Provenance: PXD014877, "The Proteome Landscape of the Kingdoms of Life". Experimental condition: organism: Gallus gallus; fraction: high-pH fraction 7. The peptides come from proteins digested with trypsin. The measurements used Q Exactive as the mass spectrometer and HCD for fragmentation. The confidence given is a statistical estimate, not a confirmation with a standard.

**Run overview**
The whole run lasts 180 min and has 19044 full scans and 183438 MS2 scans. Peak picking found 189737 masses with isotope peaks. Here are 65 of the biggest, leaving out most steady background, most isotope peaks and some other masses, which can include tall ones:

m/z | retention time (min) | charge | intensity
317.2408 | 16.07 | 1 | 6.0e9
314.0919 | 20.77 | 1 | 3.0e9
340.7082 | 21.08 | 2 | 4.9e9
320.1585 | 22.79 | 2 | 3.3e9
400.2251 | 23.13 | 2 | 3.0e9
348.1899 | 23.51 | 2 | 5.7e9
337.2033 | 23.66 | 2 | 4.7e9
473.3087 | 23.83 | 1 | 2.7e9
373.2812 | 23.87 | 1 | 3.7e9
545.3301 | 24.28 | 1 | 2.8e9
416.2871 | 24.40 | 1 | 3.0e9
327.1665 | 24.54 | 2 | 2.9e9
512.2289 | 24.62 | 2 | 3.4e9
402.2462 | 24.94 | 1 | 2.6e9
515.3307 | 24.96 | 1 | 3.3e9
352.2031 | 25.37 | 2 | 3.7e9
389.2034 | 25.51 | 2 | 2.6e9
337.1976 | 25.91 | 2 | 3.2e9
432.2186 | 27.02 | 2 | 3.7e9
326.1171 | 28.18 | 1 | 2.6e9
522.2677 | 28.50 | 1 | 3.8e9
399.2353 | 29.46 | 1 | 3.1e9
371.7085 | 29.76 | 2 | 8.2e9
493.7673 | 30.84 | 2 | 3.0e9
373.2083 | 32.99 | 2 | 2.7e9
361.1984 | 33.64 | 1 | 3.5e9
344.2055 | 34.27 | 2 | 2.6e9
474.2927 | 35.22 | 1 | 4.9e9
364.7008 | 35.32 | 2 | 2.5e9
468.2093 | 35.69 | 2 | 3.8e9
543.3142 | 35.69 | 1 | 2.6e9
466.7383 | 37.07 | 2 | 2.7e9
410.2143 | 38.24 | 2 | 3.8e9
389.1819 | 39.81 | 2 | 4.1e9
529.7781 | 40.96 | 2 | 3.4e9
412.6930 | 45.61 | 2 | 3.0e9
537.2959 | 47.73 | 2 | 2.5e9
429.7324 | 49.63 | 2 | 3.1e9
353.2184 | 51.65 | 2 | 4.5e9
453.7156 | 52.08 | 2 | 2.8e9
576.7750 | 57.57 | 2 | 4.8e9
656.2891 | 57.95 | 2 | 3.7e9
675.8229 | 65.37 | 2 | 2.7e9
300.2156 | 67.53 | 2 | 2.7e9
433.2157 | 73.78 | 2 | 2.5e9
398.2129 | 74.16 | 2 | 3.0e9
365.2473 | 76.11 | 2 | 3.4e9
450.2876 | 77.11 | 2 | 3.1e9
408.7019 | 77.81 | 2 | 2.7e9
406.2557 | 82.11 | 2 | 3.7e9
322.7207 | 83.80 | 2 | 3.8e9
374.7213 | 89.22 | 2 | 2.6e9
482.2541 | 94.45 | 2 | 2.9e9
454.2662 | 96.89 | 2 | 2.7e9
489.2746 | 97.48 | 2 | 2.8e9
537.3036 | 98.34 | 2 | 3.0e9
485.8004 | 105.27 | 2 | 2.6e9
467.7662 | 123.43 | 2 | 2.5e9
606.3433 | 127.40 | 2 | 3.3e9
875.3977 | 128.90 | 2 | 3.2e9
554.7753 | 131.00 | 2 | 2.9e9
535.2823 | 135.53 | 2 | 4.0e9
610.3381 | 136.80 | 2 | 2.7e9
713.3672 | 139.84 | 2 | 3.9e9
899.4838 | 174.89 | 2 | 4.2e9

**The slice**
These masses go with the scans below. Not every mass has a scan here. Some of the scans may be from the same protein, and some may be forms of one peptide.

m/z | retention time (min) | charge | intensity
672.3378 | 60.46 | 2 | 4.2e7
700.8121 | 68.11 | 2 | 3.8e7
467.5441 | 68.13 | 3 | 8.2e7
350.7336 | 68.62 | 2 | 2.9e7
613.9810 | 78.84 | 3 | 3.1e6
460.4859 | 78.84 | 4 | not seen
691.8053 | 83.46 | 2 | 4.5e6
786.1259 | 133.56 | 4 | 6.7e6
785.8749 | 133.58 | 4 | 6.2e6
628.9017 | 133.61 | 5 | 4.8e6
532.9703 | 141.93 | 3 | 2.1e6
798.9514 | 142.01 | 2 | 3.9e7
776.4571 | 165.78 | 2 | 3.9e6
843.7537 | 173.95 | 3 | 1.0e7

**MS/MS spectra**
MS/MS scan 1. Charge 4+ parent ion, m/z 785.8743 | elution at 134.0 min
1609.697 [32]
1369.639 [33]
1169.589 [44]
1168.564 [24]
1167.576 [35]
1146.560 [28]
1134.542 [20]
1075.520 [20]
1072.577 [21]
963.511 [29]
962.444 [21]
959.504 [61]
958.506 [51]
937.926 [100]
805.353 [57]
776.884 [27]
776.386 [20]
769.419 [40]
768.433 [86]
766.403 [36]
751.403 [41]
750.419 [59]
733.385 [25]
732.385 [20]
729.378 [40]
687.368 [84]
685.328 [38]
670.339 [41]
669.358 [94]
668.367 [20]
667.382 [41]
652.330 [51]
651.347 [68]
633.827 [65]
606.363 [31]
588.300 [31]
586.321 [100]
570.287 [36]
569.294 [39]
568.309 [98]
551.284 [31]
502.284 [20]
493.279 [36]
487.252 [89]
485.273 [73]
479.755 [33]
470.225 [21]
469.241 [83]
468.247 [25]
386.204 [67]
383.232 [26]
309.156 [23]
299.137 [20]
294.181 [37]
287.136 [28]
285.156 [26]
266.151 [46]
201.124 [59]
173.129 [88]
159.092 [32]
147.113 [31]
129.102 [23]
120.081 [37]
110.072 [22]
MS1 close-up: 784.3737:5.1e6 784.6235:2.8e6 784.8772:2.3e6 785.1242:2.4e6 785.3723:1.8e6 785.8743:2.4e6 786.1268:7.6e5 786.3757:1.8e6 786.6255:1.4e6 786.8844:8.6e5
Candidate sequences: {"KPSPPMQFEDDEHAPPAPPNPFSHLTEK": "90%"}
Assigned peaks: 937.926 is b17(2+); 633.827 is y11(2+); 959.504 is y8 iso1; 805.353 is b14(2+); 958.506 is y8; 266.151 is int(APP); 1169.589 is y10; 120.081 is imm(F); 766.403 is b7; 479.755 is y8(2+); 1609.697 is b14; 147.113 is y1; 129.102 is y1-H2O; 309.156 is int(PPN); 110.072 is imm(H)

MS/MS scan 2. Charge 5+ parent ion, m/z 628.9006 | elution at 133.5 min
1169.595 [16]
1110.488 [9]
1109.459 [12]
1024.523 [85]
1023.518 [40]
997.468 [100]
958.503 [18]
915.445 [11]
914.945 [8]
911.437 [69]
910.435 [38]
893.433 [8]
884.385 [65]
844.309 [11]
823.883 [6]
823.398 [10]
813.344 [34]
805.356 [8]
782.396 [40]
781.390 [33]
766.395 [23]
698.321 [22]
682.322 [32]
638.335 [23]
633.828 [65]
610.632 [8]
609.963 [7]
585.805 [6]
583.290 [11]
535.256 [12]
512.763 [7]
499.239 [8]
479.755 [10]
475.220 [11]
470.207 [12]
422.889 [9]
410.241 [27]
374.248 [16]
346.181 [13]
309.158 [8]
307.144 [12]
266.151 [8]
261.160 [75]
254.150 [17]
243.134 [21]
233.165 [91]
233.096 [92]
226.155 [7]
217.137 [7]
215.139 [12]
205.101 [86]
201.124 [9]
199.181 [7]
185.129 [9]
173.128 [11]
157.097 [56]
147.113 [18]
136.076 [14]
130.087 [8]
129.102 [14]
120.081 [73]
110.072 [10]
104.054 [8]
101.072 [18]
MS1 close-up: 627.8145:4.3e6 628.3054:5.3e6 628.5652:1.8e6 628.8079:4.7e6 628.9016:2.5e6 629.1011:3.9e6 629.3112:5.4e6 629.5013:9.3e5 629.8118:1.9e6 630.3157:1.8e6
The same neutral mass as scan 1, in a different charge state. The peaks in common include that scan's b7, b14(2+), y1, y8, y8(2+), y10 and y11(2+).
Candidate sequences: {"KPSPPMQFEDDEHAPPAPPNPFSHLTEK": "90%"}
Assigned peaks: 120.081 is imm(F); 633.828 is y11(2+); 157.097 is b3(2+); 410.241 is b4; 766.395 is b7; 638.335 is b6; 958.503 is y8; 147.113 is y1; 101.072 is imm(Q); 254.150 is b5(2+); 1169.595 is y10; 129.102 is y1-H2O; 110.072 is imm(H); 479.755 is y8(2+); 422.889 is y11(3+); 104.054 is imm(M); 805.356 is b14(2+); 309.158 is int(PPN); 130.087 is y1-NH3; 266.151 is int(APP); 226.155 is b2

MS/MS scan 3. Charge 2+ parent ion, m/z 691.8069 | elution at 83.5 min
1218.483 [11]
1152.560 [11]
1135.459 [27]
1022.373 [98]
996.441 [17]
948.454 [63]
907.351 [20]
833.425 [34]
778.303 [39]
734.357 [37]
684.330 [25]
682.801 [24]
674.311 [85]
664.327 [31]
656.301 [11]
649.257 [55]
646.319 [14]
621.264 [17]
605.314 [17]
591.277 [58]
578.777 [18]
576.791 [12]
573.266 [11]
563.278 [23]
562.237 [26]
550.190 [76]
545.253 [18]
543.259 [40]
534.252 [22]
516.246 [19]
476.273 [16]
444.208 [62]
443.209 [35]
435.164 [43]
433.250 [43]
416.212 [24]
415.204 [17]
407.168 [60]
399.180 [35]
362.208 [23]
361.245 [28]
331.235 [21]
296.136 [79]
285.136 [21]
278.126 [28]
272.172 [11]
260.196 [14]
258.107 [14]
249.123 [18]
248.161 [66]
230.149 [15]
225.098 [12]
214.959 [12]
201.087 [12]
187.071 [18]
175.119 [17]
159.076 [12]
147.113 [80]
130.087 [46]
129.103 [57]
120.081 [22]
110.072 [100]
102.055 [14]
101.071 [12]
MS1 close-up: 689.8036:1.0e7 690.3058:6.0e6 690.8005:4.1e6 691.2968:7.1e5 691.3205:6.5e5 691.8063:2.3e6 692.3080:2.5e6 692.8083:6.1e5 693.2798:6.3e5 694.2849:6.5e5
Candidate sequences: {"ED[Dehydrated]AHDVEEDLTK": "70%", "E[Dehydrated]DAHDVEEDLTK": "20%"}
These differ only in where the modification sits.
Assigned peaks, assuming the first: 110.072 is imm(H); 1022.373 is b9; 147.113 is y1; 550.190 is b5; 248.161 is y2; 948.454 is y8; 407.168 is a4; 129.103 is y1-H2O; 649.257 is b6; 130.087 is y1-NH3; 435.164 is b4; 543.259 is y9(2+); 778.303 is b7; 734.357 is y6; 833.425 is y7; 361.245 is y3; 1135.459 is b10; 682.801 is prec-H2O(2+); 534.252 is y9-H2O(2+); 907.351 is b8; 578.777 is y10(2+); 605.314 is y5; 621.264 is a6; 476.273 is y4; 230.149 is y2-H2O; 102.055 is a1; 1218.483 is b11-H2O

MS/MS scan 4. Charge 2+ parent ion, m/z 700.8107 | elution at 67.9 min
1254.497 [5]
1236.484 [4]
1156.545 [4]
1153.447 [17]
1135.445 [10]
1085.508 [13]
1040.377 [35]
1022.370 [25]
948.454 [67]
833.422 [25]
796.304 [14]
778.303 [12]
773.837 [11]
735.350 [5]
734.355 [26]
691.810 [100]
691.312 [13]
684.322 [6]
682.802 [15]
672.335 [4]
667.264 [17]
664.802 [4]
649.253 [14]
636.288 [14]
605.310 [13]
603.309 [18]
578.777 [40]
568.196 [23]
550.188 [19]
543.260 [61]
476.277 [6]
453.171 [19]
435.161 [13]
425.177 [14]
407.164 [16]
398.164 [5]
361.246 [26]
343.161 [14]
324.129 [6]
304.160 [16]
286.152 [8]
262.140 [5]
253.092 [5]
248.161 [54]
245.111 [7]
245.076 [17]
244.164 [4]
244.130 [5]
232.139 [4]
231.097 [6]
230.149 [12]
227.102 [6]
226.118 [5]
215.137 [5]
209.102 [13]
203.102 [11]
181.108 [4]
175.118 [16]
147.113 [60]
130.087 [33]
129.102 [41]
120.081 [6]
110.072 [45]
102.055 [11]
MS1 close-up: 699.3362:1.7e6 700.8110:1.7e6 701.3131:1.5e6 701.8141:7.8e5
Candidate sequences: {"EDAHDVEEDLTK": "99%"}
Assigned peaks: 691.810 is prec-H2O(2+); 948.454 is y8; 543.260 is y9(2+); 147.113 is y1; 248.161 is y2; 110.072 is imm(H); 129.102 is y1-H2O; 578.777 is y10(2+); 1040.377 is b9; 130.087 is y1-NH3; 361.246 is y3; 734.355 is y6; 1022.370 is b9-H2O; 833.422 is y7; 568.196 is b5; 453.171 is b4; 550.188 is b5-H2O; 1153.447 is b10; 667.264 is b6; 245.076 is b2; 425.177 is a4; 636.288 is y11(2+); 649.253 is b6-H2O; 796.304 is b7; 435.161 is b4-H2O; 1085.508 is y9; 605.310 is y5; 209.102 is int(AH); 778.303 is b7-H2O; 230.149 is y2-H2O; 102.055 is a1; 1135.445 is b10-H2O; 476.277 is y4; 324.129 is int(DAH); 253.092 is int(HD); 215.137 is int(LT); 1254.497 is b11; 181.108 is int(AH-CO); 1236.484 is b11-H2O; 1156.545 is y10

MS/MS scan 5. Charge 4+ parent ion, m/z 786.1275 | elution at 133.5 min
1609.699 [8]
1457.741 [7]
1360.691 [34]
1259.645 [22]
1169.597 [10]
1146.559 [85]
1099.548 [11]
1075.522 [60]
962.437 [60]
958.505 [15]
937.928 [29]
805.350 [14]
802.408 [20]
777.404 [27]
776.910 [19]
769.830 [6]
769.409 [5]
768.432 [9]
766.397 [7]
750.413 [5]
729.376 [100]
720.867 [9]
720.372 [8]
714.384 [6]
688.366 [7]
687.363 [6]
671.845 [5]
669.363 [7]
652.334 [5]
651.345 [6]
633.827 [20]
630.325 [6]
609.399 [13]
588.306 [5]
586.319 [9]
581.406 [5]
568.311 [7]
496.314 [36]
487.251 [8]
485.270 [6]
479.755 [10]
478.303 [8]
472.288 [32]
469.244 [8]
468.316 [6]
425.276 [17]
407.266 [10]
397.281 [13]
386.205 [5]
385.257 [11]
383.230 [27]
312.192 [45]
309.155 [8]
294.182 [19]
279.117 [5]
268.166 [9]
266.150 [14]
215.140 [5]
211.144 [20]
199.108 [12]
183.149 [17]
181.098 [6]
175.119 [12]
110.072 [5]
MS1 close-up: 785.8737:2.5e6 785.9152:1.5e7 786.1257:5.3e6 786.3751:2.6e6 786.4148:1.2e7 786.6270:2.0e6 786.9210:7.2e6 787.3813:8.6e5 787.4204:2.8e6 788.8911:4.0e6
Candidate sequences: {"KPSPPMQFEDDEHAPPAPPNPFSHLTEK picked at isotope +1": "90%"}
Assigned peaks: 937.928 is b17(2+); 633.827 is y11(2+); 958.505 is y8; 805.350 is b14(2+); 1169.597 is y10; 479.755 is y8(2+); 1609.699 is b14; 766.397 is b7; 714.384 is y6; 769.830 is b13(2+); 110.072 is imm(H)

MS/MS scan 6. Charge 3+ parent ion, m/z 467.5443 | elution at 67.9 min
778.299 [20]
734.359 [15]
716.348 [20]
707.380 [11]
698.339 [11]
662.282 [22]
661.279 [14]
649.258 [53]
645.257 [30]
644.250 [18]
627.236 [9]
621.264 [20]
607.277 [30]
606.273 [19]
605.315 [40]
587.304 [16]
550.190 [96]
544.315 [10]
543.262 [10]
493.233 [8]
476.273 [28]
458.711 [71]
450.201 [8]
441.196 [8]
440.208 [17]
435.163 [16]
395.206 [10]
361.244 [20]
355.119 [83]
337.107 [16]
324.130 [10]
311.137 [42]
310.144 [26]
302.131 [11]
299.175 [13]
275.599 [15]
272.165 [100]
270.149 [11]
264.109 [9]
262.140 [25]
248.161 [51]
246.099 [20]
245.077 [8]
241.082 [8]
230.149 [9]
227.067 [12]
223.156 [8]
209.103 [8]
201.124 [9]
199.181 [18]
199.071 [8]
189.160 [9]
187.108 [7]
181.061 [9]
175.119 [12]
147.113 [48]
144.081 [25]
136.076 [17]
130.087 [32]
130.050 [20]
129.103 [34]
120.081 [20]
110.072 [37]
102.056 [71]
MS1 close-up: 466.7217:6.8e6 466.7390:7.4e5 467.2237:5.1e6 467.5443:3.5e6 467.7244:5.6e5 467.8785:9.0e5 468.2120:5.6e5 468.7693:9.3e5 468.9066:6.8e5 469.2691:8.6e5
Same neutral mass as scan 4, at another charge and at about the same time. The peaks in common include scan 4's b2, y1, y2, y3, y4, y5, y6 and y9(2+).
Candidate sequences: {"EDAHDVEEDLTK": "99%"}
Assigned peaks: 550.190 is b5-H2O; 102.056 is a1; 649.258 is b6-H2O; 248.161 is y2; 147.113 is y1; 605.315 is y5; 110.072 is imm(H); 129.103 is y1-H2O; 130.087 is y1-NH3; 476.273 is y4; 778.299 is b7-H2O; 716.348 is y6-H2O; 361.244 is y3; 587.304 is y5-H2O; 435.163 is b4-H2O; 734.359 is y6; 275.599 is b5-H2O(2+); 227.067 is b2-H2O; 324.130 is int(DAH); 543.262 is y9(2+); 230.149 is y2-H2O; 245.077 is b2; 209.103 is int(AH)

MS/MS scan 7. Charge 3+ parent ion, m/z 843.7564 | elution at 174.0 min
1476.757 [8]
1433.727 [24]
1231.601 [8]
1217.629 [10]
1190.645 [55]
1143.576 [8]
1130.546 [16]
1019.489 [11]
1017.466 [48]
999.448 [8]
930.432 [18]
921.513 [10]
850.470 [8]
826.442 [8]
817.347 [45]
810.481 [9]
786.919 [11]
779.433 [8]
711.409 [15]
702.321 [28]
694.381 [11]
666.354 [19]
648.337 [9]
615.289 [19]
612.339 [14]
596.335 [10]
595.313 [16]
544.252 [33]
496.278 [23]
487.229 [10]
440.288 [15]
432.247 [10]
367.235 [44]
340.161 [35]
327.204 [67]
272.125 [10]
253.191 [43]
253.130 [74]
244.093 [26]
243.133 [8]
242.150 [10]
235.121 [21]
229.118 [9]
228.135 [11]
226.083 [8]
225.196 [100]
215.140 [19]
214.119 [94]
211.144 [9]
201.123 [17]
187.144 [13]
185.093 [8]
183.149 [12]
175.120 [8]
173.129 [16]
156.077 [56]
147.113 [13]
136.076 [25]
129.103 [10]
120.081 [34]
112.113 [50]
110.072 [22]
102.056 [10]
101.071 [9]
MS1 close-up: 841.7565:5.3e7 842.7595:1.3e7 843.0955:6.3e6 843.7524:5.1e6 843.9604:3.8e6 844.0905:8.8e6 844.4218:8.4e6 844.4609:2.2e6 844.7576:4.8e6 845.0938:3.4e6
Candidate sequences: {"VNILGDVVDQGSTTLSIDSAGFSPH": "99%"}
Assigned peaks: 214.119 is b2; 253.130 is y2; 327.204 is b3; 156.077 is y1; 1017.466 is y10; 817.347 is y8; 340.161 is y3; 120.081 is imm(F); 544.252 is y5; 702.321 is y7; 244.093 is int(DQ); 110.072 is imm(H); 235.121 is y2-H2O; 615.289 is y6; 215.140 is int(TL); 930.432 is y9; 201.123 is int(LS); 173.129 is int(LS-CO); 595.313 is b6-NH3; 1130.546 is y11; 711.409 is b7; 440.288 is b4; 612.339 is b6; 187.144 is int(TL-CO); 228.135 is int(NI); 694.381 is b7-NH3; 487.229 is y4; 272.125 is int(GDV); 229.118 is int(ID); 810.481 is b8; 101.071 is imm(Q); 185.093 is int(SP); 1231.601 is y12; 999.448 is y10-H2O

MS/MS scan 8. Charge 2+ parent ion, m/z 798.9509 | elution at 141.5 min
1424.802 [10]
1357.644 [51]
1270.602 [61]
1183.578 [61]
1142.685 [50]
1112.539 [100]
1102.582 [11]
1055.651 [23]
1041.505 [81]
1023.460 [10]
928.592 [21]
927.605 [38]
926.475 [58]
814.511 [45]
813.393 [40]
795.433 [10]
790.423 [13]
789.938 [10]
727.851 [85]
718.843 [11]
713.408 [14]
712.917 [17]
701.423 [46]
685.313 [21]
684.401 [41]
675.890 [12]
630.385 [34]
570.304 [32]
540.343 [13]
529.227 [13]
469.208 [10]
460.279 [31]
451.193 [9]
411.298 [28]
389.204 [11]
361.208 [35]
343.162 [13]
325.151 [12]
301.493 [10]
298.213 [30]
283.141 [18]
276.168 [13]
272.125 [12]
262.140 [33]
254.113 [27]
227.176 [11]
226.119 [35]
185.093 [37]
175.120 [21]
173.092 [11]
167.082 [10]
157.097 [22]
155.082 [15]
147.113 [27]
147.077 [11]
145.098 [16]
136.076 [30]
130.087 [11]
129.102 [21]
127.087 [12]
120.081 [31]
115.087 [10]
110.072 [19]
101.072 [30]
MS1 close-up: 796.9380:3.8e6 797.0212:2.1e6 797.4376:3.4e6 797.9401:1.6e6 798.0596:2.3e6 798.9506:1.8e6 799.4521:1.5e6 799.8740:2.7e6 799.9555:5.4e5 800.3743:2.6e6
Candidate sequences: {"TAGPQSQLLAGIVVDK": "99%"}
Assigned peaks: 1142.685 is y11; 701.423 is y7; 814.511 is y8; 684.401 is y13(2+); 927.605 is y9; 361.208 is y3; 226.119 is int(AGP); 630.385 is y6; 262.140 is y2; 460.279 is y4; 298.213 is int(LLA); 101.072 is imm(Q); 147.113 is y1; 1055.651 is y10; 129.102 is y1-H2O; 283.141 is int(GPQ); 712.917 is y14(2+); 145.098 is a2; 155.082 is b2-H2O; 675.890 is y13-NH3(2+); 173.092 is b2; 130.087 is y1-NH3; 789.938 is prec-H2O(2+); 1424.802 is y14
Probably mixed in: GSPSSAADLQDFFTR, charge 2, m/z 799.88; its peaks: 175.120 is y1; 276.168 is y2; 570.304 is y4; 813.393 is y6; 926.475 is y7; 1041.505 is y8; 1112.539 is y9; 1183.578 is y10; 1357.644 is y12

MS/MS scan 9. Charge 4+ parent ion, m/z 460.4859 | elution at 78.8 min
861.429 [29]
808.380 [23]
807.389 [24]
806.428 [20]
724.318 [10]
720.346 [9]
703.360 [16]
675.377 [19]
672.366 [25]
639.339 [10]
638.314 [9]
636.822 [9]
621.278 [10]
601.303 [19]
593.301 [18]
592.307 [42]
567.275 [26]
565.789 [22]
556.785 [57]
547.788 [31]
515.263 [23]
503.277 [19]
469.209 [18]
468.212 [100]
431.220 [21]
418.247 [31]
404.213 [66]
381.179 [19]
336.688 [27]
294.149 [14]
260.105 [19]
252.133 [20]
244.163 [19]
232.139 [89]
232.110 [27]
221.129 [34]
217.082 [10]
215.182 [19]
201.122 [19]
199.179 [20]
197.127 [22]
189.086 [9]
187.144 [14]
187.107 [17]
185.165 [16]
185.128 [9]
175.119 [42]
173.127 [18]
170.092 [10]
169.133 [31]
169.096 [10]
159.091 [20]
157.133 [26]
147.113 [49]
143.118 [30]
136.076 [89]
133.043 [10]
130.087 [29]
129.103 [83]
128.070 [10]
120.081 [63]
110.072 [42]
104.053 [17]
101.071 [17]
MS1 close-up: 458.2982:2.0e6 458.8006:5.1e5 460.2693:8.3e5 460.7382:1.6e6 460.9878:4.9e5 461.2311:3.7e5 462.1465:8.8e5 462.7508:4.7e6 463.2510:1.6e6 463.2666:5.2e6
Candidate sequences: {"C[Carbamidomethyl]VIHIHTPATAAVSSM[Oxidation]K": "99%"}
Assigned peaks: 468.212 is y4; 129.103 is y1-H2O; 404.213 is y4-CH4SO; 556.785 is b10-H2O(2+); 147.113 is y1; 592.307 is b11-H2O(2+); 110.072 is imm(H); 130.087 is y1-NH3; 861.429 is b7; 232.110 is a2; 567.275 is y5; 515.263 is b9(2+); 565.789 is b10(2+); 431.220 is b7(2+); 503.277 is y5-CH4SO; 601.303 is b11(2+); 260.105 is b2; 381.179 is y3; 104.053 is imm(M); 294.149 is y2; 621.278 is y6-NH3; 133.043 is a1; 636.822 is b12(2+); 638.314 is y6

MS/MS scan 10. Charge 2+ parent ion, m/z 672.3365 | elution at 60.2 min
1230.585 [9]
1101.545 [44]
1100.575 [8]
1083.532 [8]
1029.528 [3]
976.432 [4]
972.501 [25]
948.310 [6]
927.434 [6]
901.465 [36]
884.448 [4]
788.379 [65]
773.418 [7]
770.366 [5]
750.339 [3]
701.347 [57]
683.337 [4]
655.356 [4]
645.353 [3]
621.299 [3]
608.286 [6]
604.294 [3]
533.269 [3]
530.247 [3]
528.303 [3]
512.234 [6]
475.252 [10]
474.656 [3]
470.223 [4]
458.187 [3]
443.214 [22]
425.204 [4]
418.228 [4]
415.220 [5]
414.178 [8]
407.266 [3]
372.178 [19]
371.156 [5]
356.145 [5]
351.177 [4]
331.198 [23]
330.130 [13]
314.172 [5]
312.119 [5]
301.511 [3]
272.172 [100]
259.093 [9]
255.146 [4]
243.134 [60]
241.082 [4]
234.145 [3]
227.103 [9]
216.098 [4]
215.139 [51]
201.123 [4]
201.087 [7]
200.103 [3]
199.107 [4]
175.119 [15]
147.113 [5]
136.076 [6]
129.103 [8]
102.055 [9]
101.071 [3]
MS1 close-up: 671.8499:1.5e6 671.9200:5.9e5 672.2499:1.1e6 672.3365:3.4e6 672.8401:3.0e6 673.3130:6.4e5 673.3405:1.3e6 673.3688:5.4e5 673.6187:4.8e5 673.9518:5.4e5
Candidate sequences: {"IEEALSPEGSPSK": "99%"}
Assigned peaks: 788.379 is y8; 243.134 is b2; 701.347 is y7; 215.139 is a2; 1101.545 is y11; 901.465 is y9; 972.501 is y10; 331.198 is y3; 443.214 is b4; 372.178 is b3; 330.130 is int(EEA); 475.252 is y5; 102.055 is imm(E); 1230.585 is y12; 227.103 is int(PE); 259.093 is int(EE); 129.103 is y1-H2O; 1083.532 is y11-H2O; 201.087 is int(EA); 147.113 is y1; 770.366 is y8-H2O; 314.172 is y3-NH3; 371.156 is int(SPEG); 312.119 is int(EEA-H2O); 415.220 is a4; 241.082 is int(EE-H2O); 351.177 is y7(2+); 683.337 is y7-H2O; 418.228 is y4; 199.107 is int(PE-CO); 425.204 is b4-H2O; 201.123 is int(LS); 604.294 is y6; 234.145 is y2

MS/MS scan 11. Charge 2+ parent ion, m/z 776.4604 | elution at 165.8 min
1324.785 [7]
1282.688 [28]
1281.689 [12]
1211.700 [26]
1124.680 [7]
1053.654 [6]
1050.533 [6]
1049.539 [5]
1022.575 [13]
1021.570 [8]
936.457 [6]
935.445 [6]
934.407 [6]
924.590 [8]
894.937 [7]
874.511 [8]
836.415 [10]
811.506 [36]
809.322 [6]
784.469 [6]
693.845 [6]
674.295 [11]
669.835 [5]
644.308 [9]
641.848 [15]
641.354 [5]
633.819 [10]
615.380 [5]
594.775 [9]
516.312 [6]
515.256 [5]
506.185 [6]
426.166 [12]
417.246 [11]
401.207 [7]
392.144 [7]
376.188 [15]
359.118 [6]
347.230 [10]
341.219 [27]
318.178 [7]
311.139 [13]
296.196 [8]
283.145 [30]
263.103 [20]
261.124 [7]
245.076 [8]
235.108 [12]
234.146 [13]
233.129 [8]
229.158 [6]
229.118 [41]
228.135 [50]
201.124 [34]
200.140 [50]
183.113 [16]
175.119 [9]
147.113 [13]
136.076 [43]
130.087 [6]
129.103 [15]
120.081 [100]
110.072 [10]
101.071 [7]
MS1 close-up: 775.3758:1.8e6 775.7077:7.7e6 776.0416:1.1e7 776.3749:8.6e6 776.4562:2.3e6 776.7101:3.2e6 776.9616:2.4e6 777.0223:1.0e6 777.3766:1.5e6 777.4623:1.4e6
Candidate sequences: {"NLISAELPVVVVNGK": "99%"}
Assigned peaks: 228.135 is b2; 200.140 is a2; 811.506 is y8; 341.219 is b3; 1211.700 is y12; 129.103 is y1-H2O; 147.113 is y1; 417.246 is y4; 924.590 is y9; 296.196 is int(PVV); 401.207 is int(ISAE); 318.178 is y3; 1324.785 is y13; 130.087 is y1-NH3; 516.312 is y5; 615.380 is y6

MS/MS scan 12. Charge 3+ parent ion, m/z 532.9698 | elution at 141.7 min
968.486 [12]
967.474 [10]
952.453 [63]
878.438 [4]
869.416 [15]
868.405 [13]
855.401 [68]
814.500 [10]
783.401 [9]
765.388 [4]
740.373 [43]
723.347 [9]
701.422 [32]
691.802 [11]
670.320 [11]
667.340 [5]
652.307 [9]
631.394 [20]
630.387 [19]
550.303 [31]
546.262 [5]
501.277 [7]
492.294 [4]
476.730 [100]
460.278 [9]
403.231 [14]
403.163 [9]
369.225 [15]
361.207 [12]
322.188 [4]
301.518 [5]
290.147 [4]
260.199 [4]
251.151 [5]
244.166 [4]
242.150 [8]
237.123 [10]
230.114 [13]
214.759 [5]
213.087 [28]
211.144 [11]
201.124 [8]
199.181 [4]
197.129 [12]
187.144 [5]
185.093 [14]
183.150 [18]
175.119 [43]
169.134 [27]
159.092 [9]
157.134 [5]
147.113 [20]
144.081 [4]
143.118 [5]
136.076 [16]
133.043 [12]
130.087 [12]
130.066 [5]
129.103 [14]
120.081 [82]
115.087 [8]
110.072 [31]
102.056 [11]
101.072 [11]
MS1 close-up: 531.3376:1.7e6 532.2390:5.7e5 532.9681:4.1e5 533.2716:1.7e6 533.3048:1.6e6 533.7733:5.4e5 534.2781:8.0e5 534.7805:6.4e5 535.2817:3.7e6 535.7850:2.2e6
The same neutral mass as scan 8, in a different charge state and at about the same time. Shared peaks include scan 8's y1, y3, y4, y6, y7 and y8.
Candidate sequences: {"TAGPQSQLLAGIVVDK": "99%"}
Assigned peaks: 701.422 is y7; 147.113 is y1; 630.387 is y6; 129.103 is y1-H2O; 230.114 is b3; 130.087 is y1-NH3; 361.207 is y3; 101.072 is imm(Q); 670.320 is b7; 814.500 is y8; 783.401 is b8; 460.278 is y4; 652.307 is b7-H2O; 765.388 is b8-H2O

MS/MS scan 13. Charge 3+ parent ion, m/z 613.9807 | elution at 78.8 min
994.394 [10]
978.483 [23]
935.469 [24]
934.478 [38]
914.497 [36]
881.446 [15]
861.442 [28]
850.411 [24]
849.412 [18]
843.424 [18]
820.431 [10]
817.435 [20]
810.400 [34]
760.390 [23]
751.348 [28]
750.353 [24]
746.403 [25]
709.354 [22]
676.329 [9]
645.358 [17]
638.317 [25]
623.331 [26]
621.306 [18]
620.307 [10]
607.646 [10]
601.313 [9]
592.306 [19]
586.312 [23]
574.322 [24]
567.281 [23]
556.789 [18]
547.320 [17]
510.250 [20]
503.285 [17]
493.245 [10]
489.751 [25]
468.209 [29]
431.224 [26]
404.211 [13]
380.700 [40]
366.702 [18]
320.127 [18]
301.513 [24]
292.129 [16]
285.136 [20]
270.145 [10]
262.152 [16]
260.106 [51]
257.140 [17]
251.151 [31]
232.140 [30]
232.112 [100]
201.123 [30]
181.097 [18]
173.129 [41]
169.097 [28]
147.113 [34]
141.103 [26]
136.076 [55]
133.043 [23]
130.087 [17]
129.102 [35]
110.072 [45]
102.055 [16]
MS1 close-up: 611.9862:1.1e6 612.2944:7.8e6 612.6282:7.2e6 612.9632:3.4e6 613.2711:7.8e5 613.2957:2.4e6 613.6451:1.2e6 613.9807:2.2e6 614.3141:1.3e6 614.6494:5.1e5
Candidate sequences: {"C[Carbamidomethyl]VIHIHTPATAAVSSM[Oxidation]K picked at isotope +1": "99%"}
Assigned peaks: 232.112 is a2; 260.106 is b2; 110.072 is imm(H); 380.700 is b6(2+); 914.497 is y10-CH4SO; 129.102 is y1-H2O; 147.113 is y1; 810.400 is y8; 251.151 is int(IH); 468.209 is y4; 861.442 is b7; 169.097 is int(PA); 141.103 is int(PA-CO); 623.331 is b5; 431.224 is b7(2+); 638.317 is y6; 489.751 is y10(2+); 746.403 is y8-CH4SO; 574.322 is y6-CH4SO; 133.043 is a1; 567.281 is y5; 978.483 is y10; 760.390 is b6; 709.354 is y7; 510.250 is b4; 592.306 is b11-H2O(2+); 843.424 is b7-H2O; 556.789 is b10-H2O(2+); 621.306 is y6-H2O iso1; 645.358 is y7-CH4SO; 130.087 is y1-NH3; 503.285 is y5-CH4SO; 881.446 is y9; 404.211 is y4-CH4SO; 607.646 is prec-H2O(3+); 620.307 is y6-H2O; 270.145 is int(TPA); 601.313 is b11(2+)

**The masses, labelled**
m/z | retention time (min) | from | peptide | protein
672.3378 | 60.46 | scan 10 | IEEALSPEGSPSK | Class II aldolase/adducin N-terminal domain-containing protein (Q5F3U8)
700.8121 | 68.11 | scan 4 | EDAHDVEEDLTK | Class II aldolase/adducin N-terminal domain-containing protein (Q5F3U8)
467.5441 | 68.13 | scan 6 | EDAHDVEEDLTK | Class II aldolase/adducin N-terminal domain-containing protein (Q5F3U8)
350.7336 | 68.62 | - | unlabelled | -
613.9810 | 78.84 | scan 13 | C[Carbamidomethyl]VIHIHTPATAAVSSM[Oxidation]K picked at isotope +1 | Class II aldolase/adducin N-terminal domain-containing protein (Q5F3U8)
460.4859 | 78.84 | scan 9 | C[Carbamidomethyl]VIHIHTPATAAVSSM[Oxidation]K | Class II aldolase/adducin N-terminal domain-containing protein (Q5F3U8)
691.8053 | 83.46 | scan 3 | ED[Dehydrated]AHDVEEDLTK (site uncertain) | Class II aldolase/adducin N-terminal domain-containing protein (Q5F3U8)
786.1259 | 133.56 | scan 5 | KPSPPMQFEDDEHAPPAPPNPFSHLTEK picked at isotope +1 | Class II aldolase/adducin N-terminal domain-containing protein (Q5F3U8)
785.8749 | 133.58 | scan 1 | KPSPPMQFEDDEHAPPAPPNPFSHLTEK | Class II aldolase/adducin N-terminal domain-containing protein (Q5F3U8)
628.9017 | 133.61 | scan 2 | KPSPPMQFEDDEHAPPAPPNPFSHLTEK | Class II aldolase/adducin N-terminal domain-containing protein (Q5F3U8)
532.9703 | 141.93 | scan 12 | TAGPQSQLLAGIVVDK | Class II aldolase/adducin N-terminal domain-containing protein (Q5F3U8)
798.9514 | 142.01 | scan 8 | TAGPQSQLLAGIVVDK | Class II aldolase/adducin N-terminal domain-containing protein (Q5F3U8)
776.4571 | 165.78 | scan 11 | NLISAELPVVVVNGK | Class II aldolase/adducin N-terminal domain-containing protein (Q5F3U8)
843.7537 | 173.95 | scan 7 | VNILGDVVDQGSTTLSIDSAGFSPH | Class II aldolase/adducin N-terminal domain-containing protein (Q5F3U8)

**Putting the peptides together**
- Scans 1, 2, 3, 4, 5, 6, 7, 8, 9, 10, 11, 12 and 13: 7 peptides of Class II aldolase/adducin N-terminal domain-containing protein (RCJMB04_6m11, Q5F3U8). These scans cover residues 192-216, 228-244, 518-561, 590-616 and 639-651 of its 677 residues.